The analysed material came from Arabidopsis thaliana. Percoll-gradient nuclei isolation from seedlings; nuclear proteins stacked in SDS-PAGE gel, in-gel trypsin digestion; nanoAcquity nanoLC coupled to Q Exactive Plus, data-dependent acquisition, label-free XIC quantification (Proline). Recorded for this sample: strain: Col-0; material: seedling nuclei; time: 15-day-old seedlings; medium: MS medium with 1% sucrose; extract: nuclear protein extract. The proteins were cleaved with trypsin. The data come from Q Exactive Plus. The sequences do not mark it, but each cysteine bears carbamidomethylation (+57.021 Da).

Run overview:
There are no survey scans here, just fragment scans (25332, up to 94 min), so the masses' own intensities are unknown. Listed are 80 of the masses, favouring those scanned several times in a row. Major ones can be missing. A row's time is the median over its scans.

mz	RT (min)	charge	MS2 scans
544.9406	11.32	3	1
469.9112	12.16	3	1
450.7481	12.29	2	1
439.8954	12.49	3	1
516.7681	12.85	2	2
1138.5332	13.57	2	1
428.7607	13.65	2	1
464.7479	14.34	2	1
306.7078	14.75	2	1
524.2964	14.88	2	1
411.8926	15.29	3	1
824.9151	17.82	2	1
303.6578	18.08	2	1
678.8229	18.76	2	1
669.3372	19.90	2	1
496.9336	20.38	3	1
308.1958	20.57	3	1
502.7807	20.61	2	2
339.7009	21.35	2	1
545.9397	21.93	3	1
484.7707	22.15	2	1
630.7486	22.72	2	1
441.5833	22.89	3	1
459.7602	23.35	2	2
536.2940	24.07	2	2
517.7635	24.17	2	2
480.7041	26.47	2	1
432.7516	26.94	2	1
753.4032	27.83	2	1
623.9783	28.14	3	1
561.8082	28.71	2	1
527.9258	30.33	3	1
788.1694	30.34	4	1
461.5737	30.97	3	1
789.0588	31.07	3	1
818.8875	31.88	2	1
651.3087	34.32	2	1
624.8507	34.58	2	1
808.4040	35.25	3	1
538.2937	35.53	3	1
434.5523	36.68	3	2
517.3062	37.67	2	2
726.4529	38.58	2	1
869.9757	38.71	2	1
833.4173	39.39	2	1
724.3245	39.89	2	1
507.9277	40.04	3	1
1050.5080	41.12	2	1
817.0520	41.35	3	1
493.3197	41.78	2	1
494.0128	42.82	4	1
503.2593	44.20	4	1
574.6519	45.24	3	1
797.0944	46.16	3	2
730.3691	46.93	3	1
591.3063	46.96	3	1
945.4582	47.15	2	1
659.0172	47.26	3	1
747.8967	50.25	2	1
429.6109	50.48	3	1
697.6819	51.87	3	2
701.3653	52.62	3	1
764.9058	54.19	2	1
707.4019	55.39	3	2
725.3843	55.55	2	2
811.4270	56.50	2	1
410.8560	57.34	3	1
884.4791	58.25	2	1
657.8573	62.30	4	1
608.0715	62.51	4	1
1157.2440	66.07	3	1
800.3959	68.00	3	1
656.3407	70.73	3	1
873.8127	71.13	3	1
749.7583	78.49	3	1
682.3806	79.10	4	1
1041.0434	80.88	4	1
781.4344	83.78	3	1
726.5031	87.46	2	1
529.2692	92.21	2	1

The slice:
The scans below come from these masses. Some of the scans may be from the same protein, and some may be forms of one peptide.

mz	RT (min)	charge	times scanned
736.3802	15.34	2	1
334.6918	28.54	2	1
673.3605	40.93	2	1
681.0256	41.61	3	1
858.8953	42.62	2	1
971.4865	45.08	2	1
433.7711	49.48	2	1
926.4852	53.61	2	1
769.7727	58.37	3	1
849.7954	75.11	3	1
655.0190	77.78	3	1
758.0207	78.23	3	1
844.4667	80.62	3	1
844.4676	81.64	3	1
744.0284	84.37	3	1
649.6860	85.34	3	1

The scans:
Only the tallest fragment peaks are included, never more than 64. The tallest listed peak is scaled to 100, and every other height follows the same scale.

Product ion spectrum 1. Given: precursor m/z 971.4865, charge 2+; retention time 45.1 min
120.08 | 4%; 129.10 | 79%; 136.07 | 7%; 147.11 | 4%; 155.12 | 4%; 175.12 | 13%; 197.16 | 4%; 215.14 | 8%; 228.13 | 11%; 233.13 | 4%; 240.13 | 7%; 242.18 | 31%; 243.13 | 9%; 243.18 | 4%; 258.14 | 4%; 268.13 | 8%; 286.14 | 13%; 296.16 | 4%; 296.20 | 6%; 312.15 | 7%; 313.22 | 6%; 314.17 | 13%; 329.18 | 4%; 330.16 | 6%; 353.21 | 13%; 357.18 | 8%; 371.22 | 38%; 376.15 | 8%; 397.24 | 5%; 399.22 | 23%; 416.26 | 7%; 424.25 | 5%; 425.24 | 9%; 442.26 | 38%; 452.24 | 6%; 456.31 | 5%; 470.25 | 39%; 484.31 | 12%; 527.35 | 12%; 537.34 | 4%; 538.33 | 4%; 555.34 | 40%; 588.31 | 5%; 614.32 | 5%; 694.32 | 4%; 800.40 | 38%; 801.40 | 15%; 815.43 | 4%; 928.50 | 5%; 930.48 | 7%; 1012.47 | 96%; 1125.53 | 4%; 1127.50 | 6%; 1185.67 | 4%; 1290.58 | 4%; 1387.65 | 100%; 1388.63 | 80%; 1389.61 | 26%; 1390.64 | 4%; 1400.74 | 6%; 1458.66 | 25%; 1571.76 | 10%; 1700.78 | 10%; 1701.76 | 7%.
Peptide call: LKELAPYDPDWYYIR [very high]
Interpreted peaks: y1 175.12 | y4 614.32 | y5 800.40 | y7 1012.47 | y8 1127.50 | y9 1290.58 | y10 1387.65 | y10(2+) 694.32 | y11 1458.66 | y12 1571.76 | y13 1700.78 | b2 242.18 | b3 371.22 | b4 484.31 | b5 555.34 | b8 930.48 | b3-H2O 353.21 | b5-H2O 537.34 | b5-NH3 538.33 | b7-H2O(2+) 399.22 | b10-NH3 1125.53 | a4 456.31 | a5 527.35 | internal EL-CO 215.14 | internal KE-H2O 240.13 | internal EL 243.13 | internal KE 258.14 | internal ELA-H2O 296.16 | internal ELA 314.17 | internal PYD 376.15 | internal KELA 442.26 | immonium Y 136.07

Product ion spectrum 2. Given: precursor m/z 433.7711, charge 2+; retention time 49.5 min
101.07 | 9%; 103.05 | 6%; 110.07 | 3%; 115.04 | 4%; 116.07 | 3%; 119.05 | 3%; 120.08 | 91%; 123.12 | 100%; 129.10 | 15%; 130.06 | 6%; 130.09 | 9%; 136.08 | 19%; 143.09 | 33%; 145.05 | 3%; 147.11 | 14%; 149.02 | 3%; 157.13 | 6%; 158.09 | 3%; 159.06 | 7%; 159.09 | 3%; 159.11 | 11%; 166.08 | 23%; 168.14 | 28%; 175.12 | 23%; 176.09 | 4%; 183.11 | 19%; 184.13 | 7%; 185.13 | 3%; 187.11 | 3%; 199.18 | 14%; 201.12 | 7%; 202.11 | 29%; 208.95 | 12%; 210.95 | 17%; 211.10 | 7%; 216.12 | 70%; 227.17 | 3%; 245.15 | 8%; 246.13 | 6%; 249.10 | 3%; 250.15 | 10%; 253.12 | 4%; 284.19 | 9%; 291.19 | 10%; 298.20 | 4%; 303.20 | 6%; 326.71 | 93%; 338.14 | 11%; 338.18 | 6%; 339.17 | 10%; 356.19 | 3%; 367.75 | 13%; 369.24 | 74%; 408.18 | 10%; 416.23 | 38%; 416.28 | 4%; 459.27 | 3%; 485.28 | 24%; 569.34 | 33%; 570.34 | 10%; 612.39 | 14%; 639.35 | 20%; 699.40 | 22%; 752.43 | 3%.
Peptide call: none found

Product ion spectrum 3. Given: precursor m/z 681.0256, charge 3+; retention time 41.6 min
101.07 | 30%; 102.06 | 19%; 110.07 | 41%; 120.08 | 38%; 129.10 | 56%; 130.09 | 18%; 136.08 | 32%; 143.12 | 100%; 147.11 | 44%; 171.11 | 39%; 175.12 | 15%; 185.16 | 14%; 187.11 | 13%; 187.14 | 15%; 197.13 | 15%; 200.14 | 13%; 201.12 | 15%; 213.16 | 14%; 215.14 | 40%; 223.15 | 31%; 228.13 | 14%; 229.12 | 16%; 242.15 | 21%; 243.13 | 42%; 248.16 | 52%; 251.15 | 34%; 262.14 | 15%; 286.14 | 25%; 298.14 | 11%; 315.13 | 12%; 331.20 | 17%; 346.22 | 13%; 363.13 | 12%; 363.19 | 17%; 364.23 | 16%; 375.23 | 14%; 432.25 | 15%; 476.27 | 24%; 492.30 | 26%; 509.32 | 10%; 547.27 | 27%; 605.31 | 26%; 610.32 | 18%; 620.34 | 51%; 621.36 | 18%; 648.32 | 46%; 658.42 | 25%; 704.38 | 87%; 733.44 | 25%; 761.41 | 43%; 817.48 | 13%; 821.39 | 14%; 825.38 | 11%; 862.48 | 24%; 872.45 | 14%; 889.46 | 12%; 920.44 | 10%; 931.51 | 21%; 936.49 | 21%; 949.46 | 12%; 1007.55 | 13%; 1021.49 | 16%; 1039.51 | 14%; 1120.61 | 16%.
Peptide call: HILQQLETM(ox)NIVELDTK [very high]
Interpreted peaks: y1 147.11 | y2 248.16 | y3 363.19 | y4 476.27 | y5 605.31 | y6 704.38 | y7 817.48 | y8 931.51 | b2 251.15 | b3 364.23 | b4 492.30 | b5 620.34 | b6 733.44 | b7 862.48 | y1-H2O 129.10 | y1-NH3 130.09 | b3-H2O 346.22 | b9-NH3(2+) 547.27 | a2 223.15 | immonium Q 101.07 | immonium E 102.06 | immonium H 110.07

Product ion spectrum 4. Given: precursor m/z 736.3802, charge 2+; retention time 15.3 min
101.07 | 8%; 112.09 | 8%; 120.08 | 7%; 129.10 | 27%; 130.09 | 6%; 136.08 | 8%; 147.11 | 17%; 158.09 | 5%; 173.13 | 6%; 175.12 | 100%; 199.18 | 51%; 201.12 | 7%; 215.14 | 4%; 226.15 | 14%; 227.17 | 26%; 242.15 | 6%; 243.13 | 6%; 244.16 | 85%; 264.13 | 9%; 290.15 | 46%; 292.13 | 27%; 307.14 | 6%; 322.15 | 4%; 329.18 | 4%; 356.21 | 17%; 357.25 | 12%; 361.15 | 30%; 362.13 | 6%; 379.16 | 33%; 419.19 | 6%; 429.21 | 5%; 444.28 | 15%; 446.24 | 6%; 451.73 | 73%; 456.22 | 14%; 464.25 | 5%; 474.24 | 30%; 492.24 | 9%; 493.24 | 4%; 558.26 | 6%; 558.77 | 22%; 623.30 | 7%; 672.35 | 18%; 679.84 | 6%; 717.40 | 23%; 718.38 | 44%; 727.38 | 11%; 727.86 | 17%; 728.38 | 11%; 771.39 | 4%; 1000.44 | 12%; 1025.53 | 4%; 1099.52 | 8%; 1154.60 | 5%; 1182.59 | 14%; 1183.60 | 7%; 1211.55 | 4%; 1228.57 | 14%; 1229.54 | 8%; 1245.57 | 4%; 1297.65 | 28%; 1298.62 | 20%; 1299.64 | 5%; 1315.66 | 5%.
Peptide call: IIEVDNNVREDR [very high]
Interpreted peaks: y1 175.12 | y2 290.15 | y3 419.19 | y7(2+) 451.73 | y9(2+) 558.77 | y10 1245.57 | y10(2+) 623.30 | y11(2+) 679.84 | b2 227.17 | b3 356.21 | b11 1297.65 | y1-NH3 158.09 | y4-NH3 558.26 | y6-NH3 771.39 | y8-NH3 1000.44 | y9-NH3 1099.52 | y10-NH3 1228.57 | a2 199.18 | parent-H2O(2+) 727.38 | parent-NH3(2+) 727.86 | internal IE 243.13 | immonium R-NH3 112.09

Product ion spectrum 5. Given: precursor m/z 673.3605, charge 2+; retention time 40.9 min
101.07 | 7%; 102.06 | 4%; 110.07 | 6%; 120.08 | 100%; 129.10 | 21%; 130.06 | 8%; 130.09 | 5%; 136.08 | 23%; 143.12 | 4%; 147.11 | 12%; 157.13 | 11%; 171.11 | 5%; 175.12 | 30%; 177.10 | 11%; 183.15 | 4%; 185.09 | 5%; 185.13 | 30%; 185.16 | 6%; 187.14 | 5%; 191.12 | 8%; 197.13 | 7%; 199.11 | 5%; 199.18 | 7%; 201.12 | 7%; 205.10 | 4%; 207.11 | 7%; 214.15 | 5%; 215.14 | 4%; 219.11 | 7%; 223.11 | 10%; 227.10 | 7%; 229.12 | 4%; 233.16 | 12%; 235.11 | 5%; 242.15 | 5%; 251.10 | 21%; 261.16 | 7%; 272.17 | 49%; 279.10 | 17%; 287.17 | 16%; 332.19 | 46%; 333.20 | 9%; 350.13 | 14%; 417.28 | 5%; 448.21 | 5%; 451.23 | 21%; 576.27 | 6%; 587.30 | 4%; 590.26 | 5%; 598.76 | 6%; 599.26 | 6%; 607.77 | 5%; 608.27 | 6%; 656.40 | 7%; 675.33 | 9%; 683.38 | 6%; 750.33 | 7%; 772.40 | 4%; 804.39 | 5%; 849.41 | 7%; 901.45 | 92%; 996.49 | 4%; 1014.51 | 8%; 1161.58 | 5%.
Peptide call: LAFLPEVQSADR [very high]
Interpreted peaks: y1 175.12 | y4 448.21 | y5 576.27 | y6 675.33 | y7 804.39 | y8 901.45 | y8(2+) 451.23 | y9 1014.51 | y10 1161.58 | b2 185.13 | b3 332.19 | y9-H2O 996.49 | a2 157.13 | internal AF-CO 191.12 | internal PE-CO 199.11 | internal EV-CO 201.12 | internal AF 219.11 | internal PE 227.10 | internal EV 229.12 | internal FL-CO 233.16 | internal FL 261.16 | immonium Q 101.07 | immonium E 102.06 | immonium F 120.08

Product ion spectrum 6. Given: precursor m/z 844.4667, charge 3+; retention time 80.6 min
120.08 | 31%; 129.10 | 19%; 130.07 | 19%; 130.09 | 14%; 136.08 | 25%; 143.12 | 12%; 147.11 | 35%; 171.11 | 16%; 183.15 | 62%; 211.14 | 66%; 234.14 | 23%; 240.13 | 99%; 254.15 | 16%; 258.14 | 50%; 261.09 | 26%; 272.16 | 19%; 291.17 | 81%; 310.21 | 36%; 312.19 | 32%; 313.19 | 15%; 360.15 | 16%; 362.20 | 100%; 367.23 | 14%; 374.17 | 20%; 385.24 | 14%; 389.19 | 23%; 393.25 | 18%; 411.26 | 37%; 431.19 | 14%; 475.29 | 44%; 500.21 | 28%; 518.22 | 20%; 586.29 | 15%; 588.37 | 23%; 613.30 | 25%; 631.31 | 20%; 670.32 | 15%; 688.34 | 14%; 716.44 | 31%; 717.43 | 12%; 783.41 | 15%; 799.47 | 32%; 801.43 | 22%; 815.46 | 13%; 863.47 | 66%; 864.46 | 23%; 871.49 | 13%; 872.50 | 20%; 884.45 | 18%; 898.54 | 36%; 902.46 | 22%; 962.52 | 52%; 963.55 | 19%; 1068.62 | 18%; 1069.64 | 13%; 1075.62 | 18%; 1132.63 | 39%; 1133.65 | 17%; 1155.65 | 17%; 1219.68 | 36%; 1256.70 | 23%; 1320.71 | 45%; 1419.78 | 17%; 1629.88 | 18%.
Peptide call: GTVMELGITPIVTSGLVM(ox)QLLAGSK [very high]
Interpreted peaks: y1 147.11 | y2 234.14 | y3 291.17 | y4 362.20 | y5 475.29 | y6 588.37 | y7 716.44 | y8 863.47 | y9 962.52 | y10 1075.62 | y11 1132.63 | y12 1219.68 | y13 1320.71 | y14 1419.78 | y16(2+) 815.46 | b3 258.14 | b4 389.19 | b5 518.22 | b6 631.31 | b7 688.34 | b8 801.43 | b9 902.46 | y1-H2O 129.10 | y1-NH3 130.09 | y8-CH4SO 799.47 | y9-CH4SO 898.54 | b3-H2O 240.13 | b5-H2O 500.21 | b6-H2O 613.30 | b7-H2O 670.32 | b8-H2O 783.41 | b9-H2O 884.45 | internal LG-CO 143.12 | internal LG 171.11 | internal PI-CO 183.15 | internal PI 211.14 | internal GIT-H2O 254.15 | internal ME 261.09 | internal GIT 272.16 | internal PIV 310.21 | internal ITP 312.19 | internal MEL 374.17 | internal LGIT 385.24

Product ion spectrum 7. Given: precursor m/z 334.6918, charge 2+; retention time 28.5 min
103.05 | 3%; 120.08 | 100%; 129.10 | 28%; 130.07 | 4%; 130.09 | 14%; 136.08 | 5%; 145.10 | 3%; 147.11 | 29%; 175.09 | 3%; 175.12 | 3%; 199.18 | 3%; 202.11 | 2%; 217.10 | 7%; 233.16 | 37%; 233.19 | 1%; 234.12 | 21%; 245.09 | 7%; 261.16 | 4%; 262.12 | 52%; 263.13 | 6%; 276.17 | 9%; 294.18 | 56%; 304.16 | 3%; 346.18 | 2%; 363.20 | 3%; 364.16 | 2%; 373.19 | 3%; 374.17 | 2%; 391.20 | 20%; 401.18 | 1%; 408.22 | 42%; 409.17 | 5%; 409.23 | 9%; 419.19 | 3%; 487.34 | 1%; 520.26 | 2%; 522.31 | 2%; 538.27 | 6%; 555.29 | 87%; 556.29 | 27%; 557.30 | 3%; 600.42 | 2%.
Peptide call: unassigned

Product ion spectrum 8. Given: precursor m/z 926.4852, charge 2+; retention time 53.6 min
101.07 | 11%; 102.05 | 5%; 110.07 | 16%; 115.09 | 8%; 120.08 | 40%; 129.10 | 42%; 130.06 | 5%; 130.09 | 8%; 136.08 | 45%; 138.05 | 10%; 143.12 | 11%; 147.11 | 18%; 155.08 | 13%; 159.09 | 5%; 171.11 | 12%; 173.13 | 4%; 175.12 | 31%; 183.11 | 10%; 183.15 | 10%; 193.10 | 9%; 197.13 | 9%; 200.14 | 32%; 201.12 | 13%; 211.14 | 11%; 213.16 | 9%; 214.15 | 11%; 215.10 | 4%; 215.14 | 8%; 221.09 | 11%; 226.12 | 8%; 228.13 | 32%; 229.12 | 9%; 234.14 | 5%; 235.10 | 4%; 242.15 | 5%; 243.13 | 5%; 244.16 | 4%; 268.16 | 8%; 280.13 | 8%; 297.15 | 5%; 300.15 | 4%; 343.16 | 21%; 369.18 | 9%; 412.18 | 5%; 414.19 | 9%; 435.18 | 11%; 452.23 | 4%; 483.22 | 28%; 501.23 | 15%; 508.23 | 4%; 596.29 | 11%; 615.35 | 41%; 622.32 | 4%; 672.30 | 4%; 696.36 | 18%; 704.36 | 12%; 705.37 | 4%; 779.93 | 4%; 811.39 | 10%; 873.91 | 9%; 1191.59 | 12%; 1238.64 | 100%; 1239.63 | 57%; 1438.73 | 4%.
Peptide call: NIDASIPTGTIFGIYNR [very high]
Interpreted peaks: y1 175.12 | y3 452.23 | y5 622.32 | y11 1238.64 | y13 1438.73 | b2 228.13 | b3 343.16 | b4 414.19 | b5 501.23 | b5-H2O 483.22 | b6-H2O 596.29 | a2 200.14 | internal GI-CO 143.12 | internal GI 171.11 | internal SI-CO 173.13 | internal SI-H2O 183.11 | internal IP-CO 183.15 | internal TI-H2O 197.13 | internal SI 201.12 | internal IP 211.14 | internal TI 215.14 | internal ID 229.12 | internal IDA 300.15 | immonium F 120.08 | immonium Y 136.08

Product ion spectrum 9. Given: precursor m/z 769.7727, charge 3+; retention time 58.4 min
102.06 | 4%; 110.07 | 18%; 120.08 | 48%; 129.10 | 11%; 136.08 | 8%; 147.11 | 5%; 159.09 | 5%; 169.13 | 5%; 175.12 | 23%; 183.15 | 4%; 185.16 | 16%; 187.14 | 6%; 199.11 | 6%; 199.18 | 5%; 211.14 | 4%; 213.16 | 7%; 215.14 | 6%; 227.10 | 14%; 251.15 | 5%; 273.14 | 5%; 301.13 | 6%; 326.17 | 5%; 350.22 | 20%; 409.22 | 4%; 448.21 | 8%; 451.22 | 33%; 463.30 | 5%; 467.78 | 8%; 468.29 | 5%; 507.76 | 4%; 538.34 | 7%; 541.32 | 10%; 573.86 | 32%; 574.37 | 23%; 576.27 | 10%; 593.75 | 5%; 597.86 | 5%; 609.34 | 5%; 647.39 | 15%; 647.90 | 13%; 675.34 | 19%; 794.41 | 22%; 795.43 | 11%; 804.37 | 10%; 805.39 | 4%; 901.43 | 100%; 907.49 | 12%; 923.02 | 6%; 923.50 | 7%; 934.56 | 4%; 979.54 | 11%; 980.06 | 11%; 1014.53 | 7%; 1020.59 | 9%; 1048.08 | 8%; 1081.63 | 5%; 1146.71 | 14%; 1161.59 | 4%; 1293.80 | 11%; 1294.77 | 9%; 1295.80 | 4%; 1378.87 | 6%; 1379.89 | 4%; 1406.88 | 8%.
Relative to scan 5, this peptide measures about 961.59 Da heavier. The peaks in common include scan 5's y1, y4, y5, y6, y8, y8(2+), y9 and y10. Moved by the same mass: scan 5's b2 to 1146.71 (b10 here), b3 to 1293.80 (b11 here).
Peptide call: VLHLVRPFLAFLPEVQSADR [very high]
Interpreted peaks: y1 175.12 | y4 448.21 | y5 576.27 | y6 675.34 | y7 804.37 | y8 901.43 | y8(2+) 451.22 | y9 1014.53 | y9(2+) 507.76 | y10 1161.59 | y14(2+) 795.43 | y16(2+) 923.02 | y17(2+) 979.54 | y18(2+) 1048.08 | b2 213.16 | b3 350.22 | b4 463.30 | b9(2+) 538.34 | b10 1146.71 | b10(2+) 573.86 | b11 1293.80 | b11(2+) 647.39 | b12 1406.88 | a2 185.16 | a12 1378.87 | internal LP-CO 183.15 | internal PE-CO 199.11 | internal LP 211.14 | internal PE 227.10 | internal LH 251.15 | immonium E 102.06 | immonium H 110.07 | immonium F 120.08

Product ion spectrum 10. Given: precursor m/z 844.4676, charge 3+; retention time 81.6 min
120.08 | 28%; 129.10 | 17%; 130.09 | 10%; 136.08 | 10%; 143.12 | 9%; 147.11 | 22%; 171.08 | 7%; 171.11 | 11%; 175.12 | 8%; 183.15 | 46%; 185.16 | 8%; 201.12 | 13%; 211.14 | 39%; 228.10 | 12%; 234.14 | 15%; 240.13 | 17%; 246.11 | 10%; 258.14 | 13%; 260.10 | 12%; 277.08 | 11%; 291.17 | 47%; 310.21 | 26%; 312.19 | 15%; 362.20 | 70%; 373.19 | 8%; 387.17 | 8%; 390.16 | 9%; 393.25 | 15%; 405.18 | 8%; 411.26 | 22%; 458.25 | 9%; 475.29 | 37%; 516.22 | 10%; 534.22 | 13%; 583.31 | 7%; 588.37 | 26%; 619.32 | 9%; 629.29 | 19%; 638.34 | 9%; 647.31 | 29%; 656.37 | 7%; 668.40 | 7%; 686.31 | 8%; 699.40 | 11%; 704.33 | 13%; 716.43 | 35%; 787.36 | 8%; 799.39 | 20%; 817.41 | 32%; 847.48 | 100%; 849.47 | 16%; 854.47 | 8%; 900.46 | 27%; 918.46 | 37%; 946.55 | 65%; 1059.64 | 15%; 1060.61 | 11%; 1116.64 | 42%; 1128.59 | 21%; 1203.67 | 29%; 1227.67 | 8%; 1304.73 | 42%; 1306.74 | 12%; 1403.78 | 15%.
The same precursor as scan 6. A modification may sit on another residue here, which would move the fragments between the two sites. Shared peaks include that scan's b3, y1, y2, y3, y4, y5, y6 and y7.
Peptide call: GTVM(ox)ELGITPIVTSGLVMQLLAGSK [very high]
Interpreted peaks: y1 147.11 | y2 234.14 | y3 291.17 | y4 362.20 | y5 475.29 | y6 588.37 | y7 716.43 | y8 847.48 | y9 946.55 | y10 1059.64 | y11 1116.64 | y12 1203.67 | y13 1304.73 | y14 1403.78 | b3 258.14 | b4 405.18 | b5 534.22 | b6 647.31 | b7 704.33 | b8 817.41 | b9 918.46 | b11 1128.59 | b12 1227.67 | y1-H2O 129.10 | y1-NH3 130.09 | y5-NH3 458.25 | y7-NH3 699.40 | y17-NH3(2+) 849.47 | b3-H2O 240.13 | b4-H2O 387.17 | b5-H2O 516.22 | b6-CH4SO 583.31 | b6-H2O 629.29 | b7-H2O 686.31 | b8-H2O 799.39 | b9-H2O 900.46 | internal LG-CO 143.12 | internal LG 171.11 | internal PI-CO 183.15 | internal TV 201.12 | internal PI 211.14 | internal TSG-H2O 228.10 | internal TSG 246.11 | internal MQ 260.10 | internal M(ox)E 277.08 | internal PIV 310.21 | internal MQL 373.19 | internal TPIV 411.26

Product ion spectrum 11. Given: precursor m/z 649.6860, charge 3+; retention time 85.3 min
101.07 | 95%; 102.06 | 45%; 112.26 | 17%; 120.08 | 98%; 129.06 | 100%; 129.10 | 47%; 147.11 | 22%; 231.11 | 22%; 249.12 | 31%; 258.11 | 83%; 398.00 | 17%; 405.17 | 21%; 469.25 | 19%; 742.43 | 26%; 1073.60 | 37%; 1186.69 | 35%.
Peptide call: GAEFEGAVIALFHMLITK [high]
Interpreted peaks: y1 147.11 | y9 1073.60 | y10 1186.69 | b2 129.06 | b3 258.11 | y1-H2O 129.10 | a2 101.07 | internal ALFH 469.25 | immonium E 102.06 | immonium F 120.08

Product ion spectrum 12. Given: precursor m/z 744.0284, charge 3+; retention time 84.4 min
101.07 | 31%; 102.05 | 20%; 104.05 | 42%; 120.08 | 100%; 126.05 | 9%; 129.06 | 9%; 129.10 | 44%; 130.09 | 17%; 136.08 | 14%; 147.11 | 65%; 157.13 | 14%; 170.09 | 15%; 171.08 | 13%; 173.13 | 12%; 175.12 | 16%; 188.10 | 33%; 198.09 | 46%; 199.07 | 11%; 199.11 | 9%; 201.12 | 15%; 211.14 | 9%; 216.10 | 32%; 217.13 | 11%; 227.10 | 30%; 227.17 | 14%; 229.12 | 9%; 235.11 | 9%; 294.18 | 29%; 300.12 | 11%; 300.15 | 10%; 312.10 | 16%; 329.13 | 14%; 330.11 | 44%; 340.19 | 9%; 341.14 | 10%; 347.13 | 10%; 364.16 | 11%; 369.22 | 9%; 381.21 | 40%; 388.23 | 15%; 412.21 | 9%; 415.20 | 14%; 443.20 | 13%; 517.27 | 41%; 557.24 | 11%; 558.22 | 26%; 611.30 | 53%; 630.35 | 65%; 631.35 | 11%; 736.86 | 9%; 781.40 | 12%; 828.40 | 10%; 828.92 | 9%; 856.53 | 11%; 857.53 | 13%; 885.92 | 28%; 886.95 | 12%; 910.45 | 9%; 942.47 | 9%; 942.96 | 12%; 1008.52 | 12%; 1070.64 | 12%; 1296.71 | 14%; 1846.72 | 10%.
Peptide call: QSMLDAIEREFEAVTESFK [very high]
Interpreted peaks: y1 147.11 | y2 294.18 | y3 381.21 | y5 611.30 | y7 781.40 | y8 910.45 | y15(2+) 885.92 | y16(2+) 942.47 | b2 216.10 | y1-H2O 129.10 | y1-NH3 130.09 | b2-H2O 198.09 | b2-NH3 199.07 | b3-H2O 329.13 | b3-NH3 330.11 | b4-NH3 443.20 | b5-H2O 557.24 | b5-NH3 558.22 | a1 101.07 | a2 188.10 | internal VT-CO 173.13 | internal VT 201.12 | internal LD 229.12 | internal SF 235.11 | internal LDA 300.15 | immonium E 102.05 | immonium M 104.05 | immonium F 120.08 | y16(2+) M+1 942.96

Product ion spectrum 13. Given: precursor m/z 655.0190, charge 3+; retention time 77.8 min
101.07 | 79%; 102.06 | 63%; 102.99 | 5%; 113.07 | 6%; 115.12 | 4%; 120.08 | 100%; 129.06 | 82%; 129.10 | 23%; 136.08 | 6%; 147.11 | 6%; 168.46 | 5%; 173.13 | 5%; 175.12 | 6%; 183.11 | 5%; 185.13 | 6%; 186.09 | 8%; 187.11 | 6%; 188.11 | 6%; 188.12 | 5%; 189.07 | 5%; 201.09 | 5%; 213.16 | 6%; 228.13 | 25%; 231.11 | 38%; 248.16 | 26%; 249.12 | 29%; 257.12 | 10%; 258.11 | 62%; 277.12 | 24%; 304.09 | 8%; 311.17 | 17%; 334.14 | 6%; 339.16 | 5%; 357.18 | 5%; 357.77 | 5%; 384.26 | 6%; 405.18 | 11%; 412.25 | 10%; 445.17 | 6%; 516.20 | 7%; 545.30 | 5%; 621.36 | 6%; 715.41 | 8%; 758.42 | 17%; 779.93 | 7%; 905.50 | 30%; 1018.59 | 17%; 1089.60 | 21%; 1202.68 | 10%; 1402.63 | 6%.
Relative to scan 11, the neutral mass is about 16.00 Da heavier. Recurring here: scan 11's b2, b3 and y1. Shifted by that mass: scan 11's y9 to 1089.60, y10 to 1202.68.
Peptide call: GAEFEGAVIALFHM(ox)LITK [very high]
Interpreted peaks: y1 147.11 | y2 248.16 | y5 621.36 | y6 758.42 | y7 905.50 | y8 1018.59 | y9 1089.60 | y9(2+) 545.30 | y10 1202.68 | y13(2+) 715.41 | y14(2+) 779.93 | b2 129.06 | b3 258.11 | b4 405.18 | y1-H2O 129.10 | b5-H2O 516.20 | a2 101.07 | internal IA 185.13 | internal AE 201.09 | internal VI 213.16 | internal GAV 228.13 | internal FEG 334.14 | immonium E 102.06 | immonium F 120.08

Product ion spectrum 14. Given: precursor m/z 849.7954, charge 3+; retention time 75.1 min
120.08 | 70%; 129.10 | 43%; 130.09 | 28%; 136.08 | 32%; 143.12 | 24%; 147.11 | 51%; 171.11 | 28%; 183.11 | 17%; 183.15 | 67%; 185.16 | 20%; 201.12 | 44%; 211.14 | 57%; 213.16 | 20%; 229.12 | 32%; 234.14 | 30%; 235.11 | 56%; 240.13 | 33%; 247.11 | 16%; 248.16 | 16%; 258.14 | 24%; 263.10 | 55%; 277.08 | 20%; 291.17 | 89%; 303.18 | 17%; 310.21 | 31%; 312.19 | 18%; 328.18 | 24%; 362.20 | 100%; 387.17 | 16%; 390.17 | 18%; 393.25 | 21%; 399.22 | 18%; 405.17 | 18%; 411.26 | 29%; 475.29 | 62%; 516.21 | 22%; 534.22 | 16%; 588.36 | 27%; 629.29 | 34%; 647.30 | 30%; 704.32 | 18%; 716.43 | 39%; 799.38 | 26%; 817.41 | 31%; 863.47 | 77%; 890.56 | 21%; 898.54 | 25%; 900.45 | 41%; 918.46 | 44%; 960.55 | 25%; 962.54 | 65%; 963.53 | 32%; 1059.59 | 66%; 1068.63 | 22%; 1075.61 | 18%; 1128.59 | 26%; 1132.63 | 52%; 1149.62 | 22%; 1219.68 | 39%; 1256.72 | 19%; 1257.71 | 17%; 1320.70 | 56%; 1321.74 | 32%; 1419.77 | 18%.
Compared with scan 10, this peptide measures about 15.98 Da heavier. Recurring here: that scan's b11, y1, y2, y3, y4, y5, y6 and y7. Shifted by that mass: scan 10's y8 to 863.47, y9 to 962.54, y10 to 1075.61, y11 to 1132.63, y13 to 1320.70.
Peptide call: GTVM(ox)ELGITPIVTSGLVM(ox)QLLAGSK [very high]
Interpreted peaks: y1 147.11 | y2 234.14 | y3 291.17 | y4 362.20 | y5 475.29 | y6 588.36 | y7 716.43 | y8 863.47 | y9 962.54 | y10 1075.61 | y11 1132.63 | y12 1219.68 | y13 1320.70 | y14 1419.77 | b3 258.14 | b4 405.17 | b5 534.22 | b6 647.30 | b7 704.32 | b8 817.41 | b9 918.46 | b11 1128.59 | y1-H2O 129.10 | y1-NH3 130.09 | y11-CH4SO 1068.63 | b3-H2O 240.13 | b4-H2O 387.17 | b5-H2O 516.21 | b6-H2O 629.29 | b9-H2O 900.45 | internal LG-CO 143.12 | internal LG 171.11 | internal TV-H2O 183.11 | internal PI-CO 183.15 | internal IV-CO 185.16 | internal TV 201.12 | internal PI 211.14 | internal IV 213.16 | internal VM(ox) 247.11 | internal M(ox)E 277.08 | internal PIV 310.21 | internal ITP 312.19

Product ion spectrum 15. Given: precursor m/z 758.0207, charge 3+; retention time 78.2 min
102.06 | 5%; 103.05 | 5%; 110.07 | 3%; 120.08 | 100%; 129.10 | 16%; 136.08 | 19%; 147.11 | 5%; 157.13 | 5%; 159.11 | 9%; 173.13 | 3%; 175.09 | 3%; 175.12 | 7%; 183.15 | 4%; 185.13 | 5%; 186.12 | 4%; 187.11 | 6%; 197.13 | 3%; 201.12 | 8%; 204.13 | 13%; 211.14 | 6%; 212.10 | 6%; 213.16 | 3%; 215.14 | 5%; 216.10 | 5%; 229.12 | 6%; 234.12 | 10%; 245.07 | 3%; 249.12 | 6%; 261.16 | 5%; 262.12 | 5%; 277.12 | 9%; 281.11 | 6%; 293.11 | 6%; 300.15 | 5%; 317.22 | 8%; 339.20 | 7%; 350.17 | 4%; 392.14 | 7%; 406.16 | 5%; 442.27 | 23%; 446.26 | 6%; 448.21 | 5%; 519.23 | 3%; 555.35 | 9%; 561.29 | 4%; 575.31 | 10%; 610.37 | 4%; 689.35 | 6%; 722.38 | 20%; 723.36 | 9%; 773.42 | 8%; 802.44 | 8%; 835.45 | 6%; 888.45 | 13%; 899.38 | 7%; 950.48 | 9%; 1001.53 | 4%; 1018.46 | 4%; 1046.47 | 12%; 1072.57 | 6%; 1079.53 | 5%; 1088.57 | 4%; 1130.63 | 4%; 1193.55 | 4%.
Peptide call: IQEHFEDFFEDLFEELGK [very high]
Interpreted peaks: y1 147.11 | y2 204.13 | y3 317.22 | y3(2+) 159.11 | y4 446.26 | y5 575.31 | y6 722.38 | y7 835.45 | y8 950.48 | y9 1079.53 | b7 899.38 | b8 1046.47 | b9 1193.55 | y1-H2O 129.10 | y2-H2O 186.12 | y2-NH3 187.11 | a8 1018.46 | internal DL-CO 201.12 | internal DL 229.12 | internal FE-CO 249.12 | internal LF 261.16 | internal FE 277.12 | internal ELG 300.15 | internal FED 392.14 | internal FEE 406.16 | immonium E 102.06 | immonium H 110.07 | immonium F 120.08

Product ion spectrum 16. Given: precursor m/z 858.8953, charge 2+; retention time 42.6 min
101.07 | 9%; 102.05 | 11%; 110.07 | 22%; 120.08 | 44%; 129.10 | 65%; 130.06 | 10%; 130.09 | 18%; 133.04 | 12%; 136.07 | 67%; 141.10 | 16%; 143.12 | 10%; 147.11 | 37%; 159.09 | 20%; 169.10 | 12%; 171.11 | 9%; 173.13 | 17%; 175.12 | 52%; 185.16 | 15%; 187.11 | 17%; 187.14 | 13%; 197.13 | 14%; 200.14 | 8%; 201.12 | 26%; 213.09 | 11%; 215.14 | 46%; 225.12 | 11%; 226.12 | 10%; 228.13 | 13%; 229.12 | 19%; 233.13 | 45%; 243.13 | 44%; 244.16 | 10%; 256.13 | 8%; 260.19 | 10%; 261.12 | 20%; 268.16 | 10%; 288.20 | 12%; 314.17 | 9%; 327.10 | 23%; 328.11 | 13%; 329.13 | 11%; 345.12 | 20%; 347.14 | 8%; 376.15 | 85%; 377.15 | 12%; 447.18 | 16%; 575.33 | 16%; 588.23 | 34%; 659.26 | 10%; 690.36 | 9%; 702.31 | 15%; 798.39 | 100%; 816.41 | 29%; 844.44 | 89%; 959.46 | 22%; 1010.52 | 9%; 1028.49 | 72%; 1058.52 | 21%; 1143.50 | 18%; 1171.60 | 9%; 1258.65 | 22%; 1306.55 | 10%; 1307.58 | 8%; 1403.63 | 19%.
Peptide call: ELAPYDPDW(ox)YYIR [moderate]
Interpreted peaks: y1 175.12 | y2 288.20 | y5 816.41 | y7 1028.49 | y8 1143.50 | y9 1306.55 | y10 1403.63 | y10(2+) 702.31 | b2 243.13 | b3 314.17 | b2-H2O 225.12 | a1 102.05 | a2 215.14 | internal DPD 328.11 | internal PYD 376.15 | internal APYD 447.18 | internal PYDPD 588.23 | immonium Y 136.07 | immonium W 159.09

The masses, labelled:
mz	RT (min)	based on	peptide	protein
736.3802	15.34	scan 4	IIEVDNNVREDR	Translocon Sec61/SecY plug domain-containing protein (A0A654EF34)
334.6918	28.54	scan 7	unlabelled	-
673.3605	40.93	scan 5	LAFLPEVQSADR	Translocon Sec61/SecY plug domain-containing protein (A0A654EF34)
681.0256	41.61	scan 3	HILQQLETM(ox)NIVELDTK	RPS19A
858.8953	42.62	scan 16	ELAPYDPDW(ox)YYIR (uncertain)	RPS19A (or a close relative), if the peptide is right
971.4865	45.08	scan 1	LKELAPYDPDWYYIR	RPS19A (or a close relative)
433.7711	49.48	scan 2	unlabelled	-
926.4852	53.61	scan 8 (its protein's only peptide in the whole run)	NIDASIPTGTIFGIYNR	fructose-bisphosphatase (A0A1S5M0M6) (rests on one peptide)
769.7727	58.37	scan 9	VLHLVRPFLAFLPEVQSADR	Translocon Sec61/SecY plug domain-containing protein (A0A654EF34)
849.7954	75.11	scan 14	GTVM(ox)ELGITPIVTSGLVM(ox)QLLAGSK	Translocon Sec61/SecY plug domain-containing protein (A0A654EF34)
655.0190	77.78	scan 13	GAEFEGAVIALFHM(ox)LITK	Translocon Sec61/SecY plug domain-containing protein (A0A654EF34)
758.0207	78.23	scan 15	IQEHFEDFFEDLFEELGK	U2AF35A
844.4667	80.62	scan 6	GTVMELGITPIVTSGLVM(ox)QLLAGSK	Translocon Sec61/SecY plug domain-containing protein (A0A654EF34)
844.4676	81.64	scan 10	GTVM(ox)ELGITPIVTSGLVMQLLAGSK	Translocon Sec61/SecY plug domain-containing protein (A0A654EF34)
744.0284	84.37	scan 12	QSMLDAIEREFEAVTESFK	NAI2
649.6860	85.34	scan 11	GAEFEGAVIALFHMLITK	Translocon Sec61/SecY plug domain-containing protein (A0A654EF34)

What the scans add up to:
- Scans 1 and 3: 2 peptides of Small ribosomal subunit protein eS19z (RPS19A, Q9SGA6). These scans cover residues 43-57 and 103-119 of its 143 residues. 1 of the peptides could also come from a close relative. Scan 16 may belong here too.
- Scans 4, 5, 6, 9, 10, 11, 13 and 14: 5 peptides of Translocon Sec61/SecY plug domain-containing protein (AN1_LOCUS2975, A0A654EF34). These scans cover residues 7-26, 76-112 and 209-226 of its 475 residues.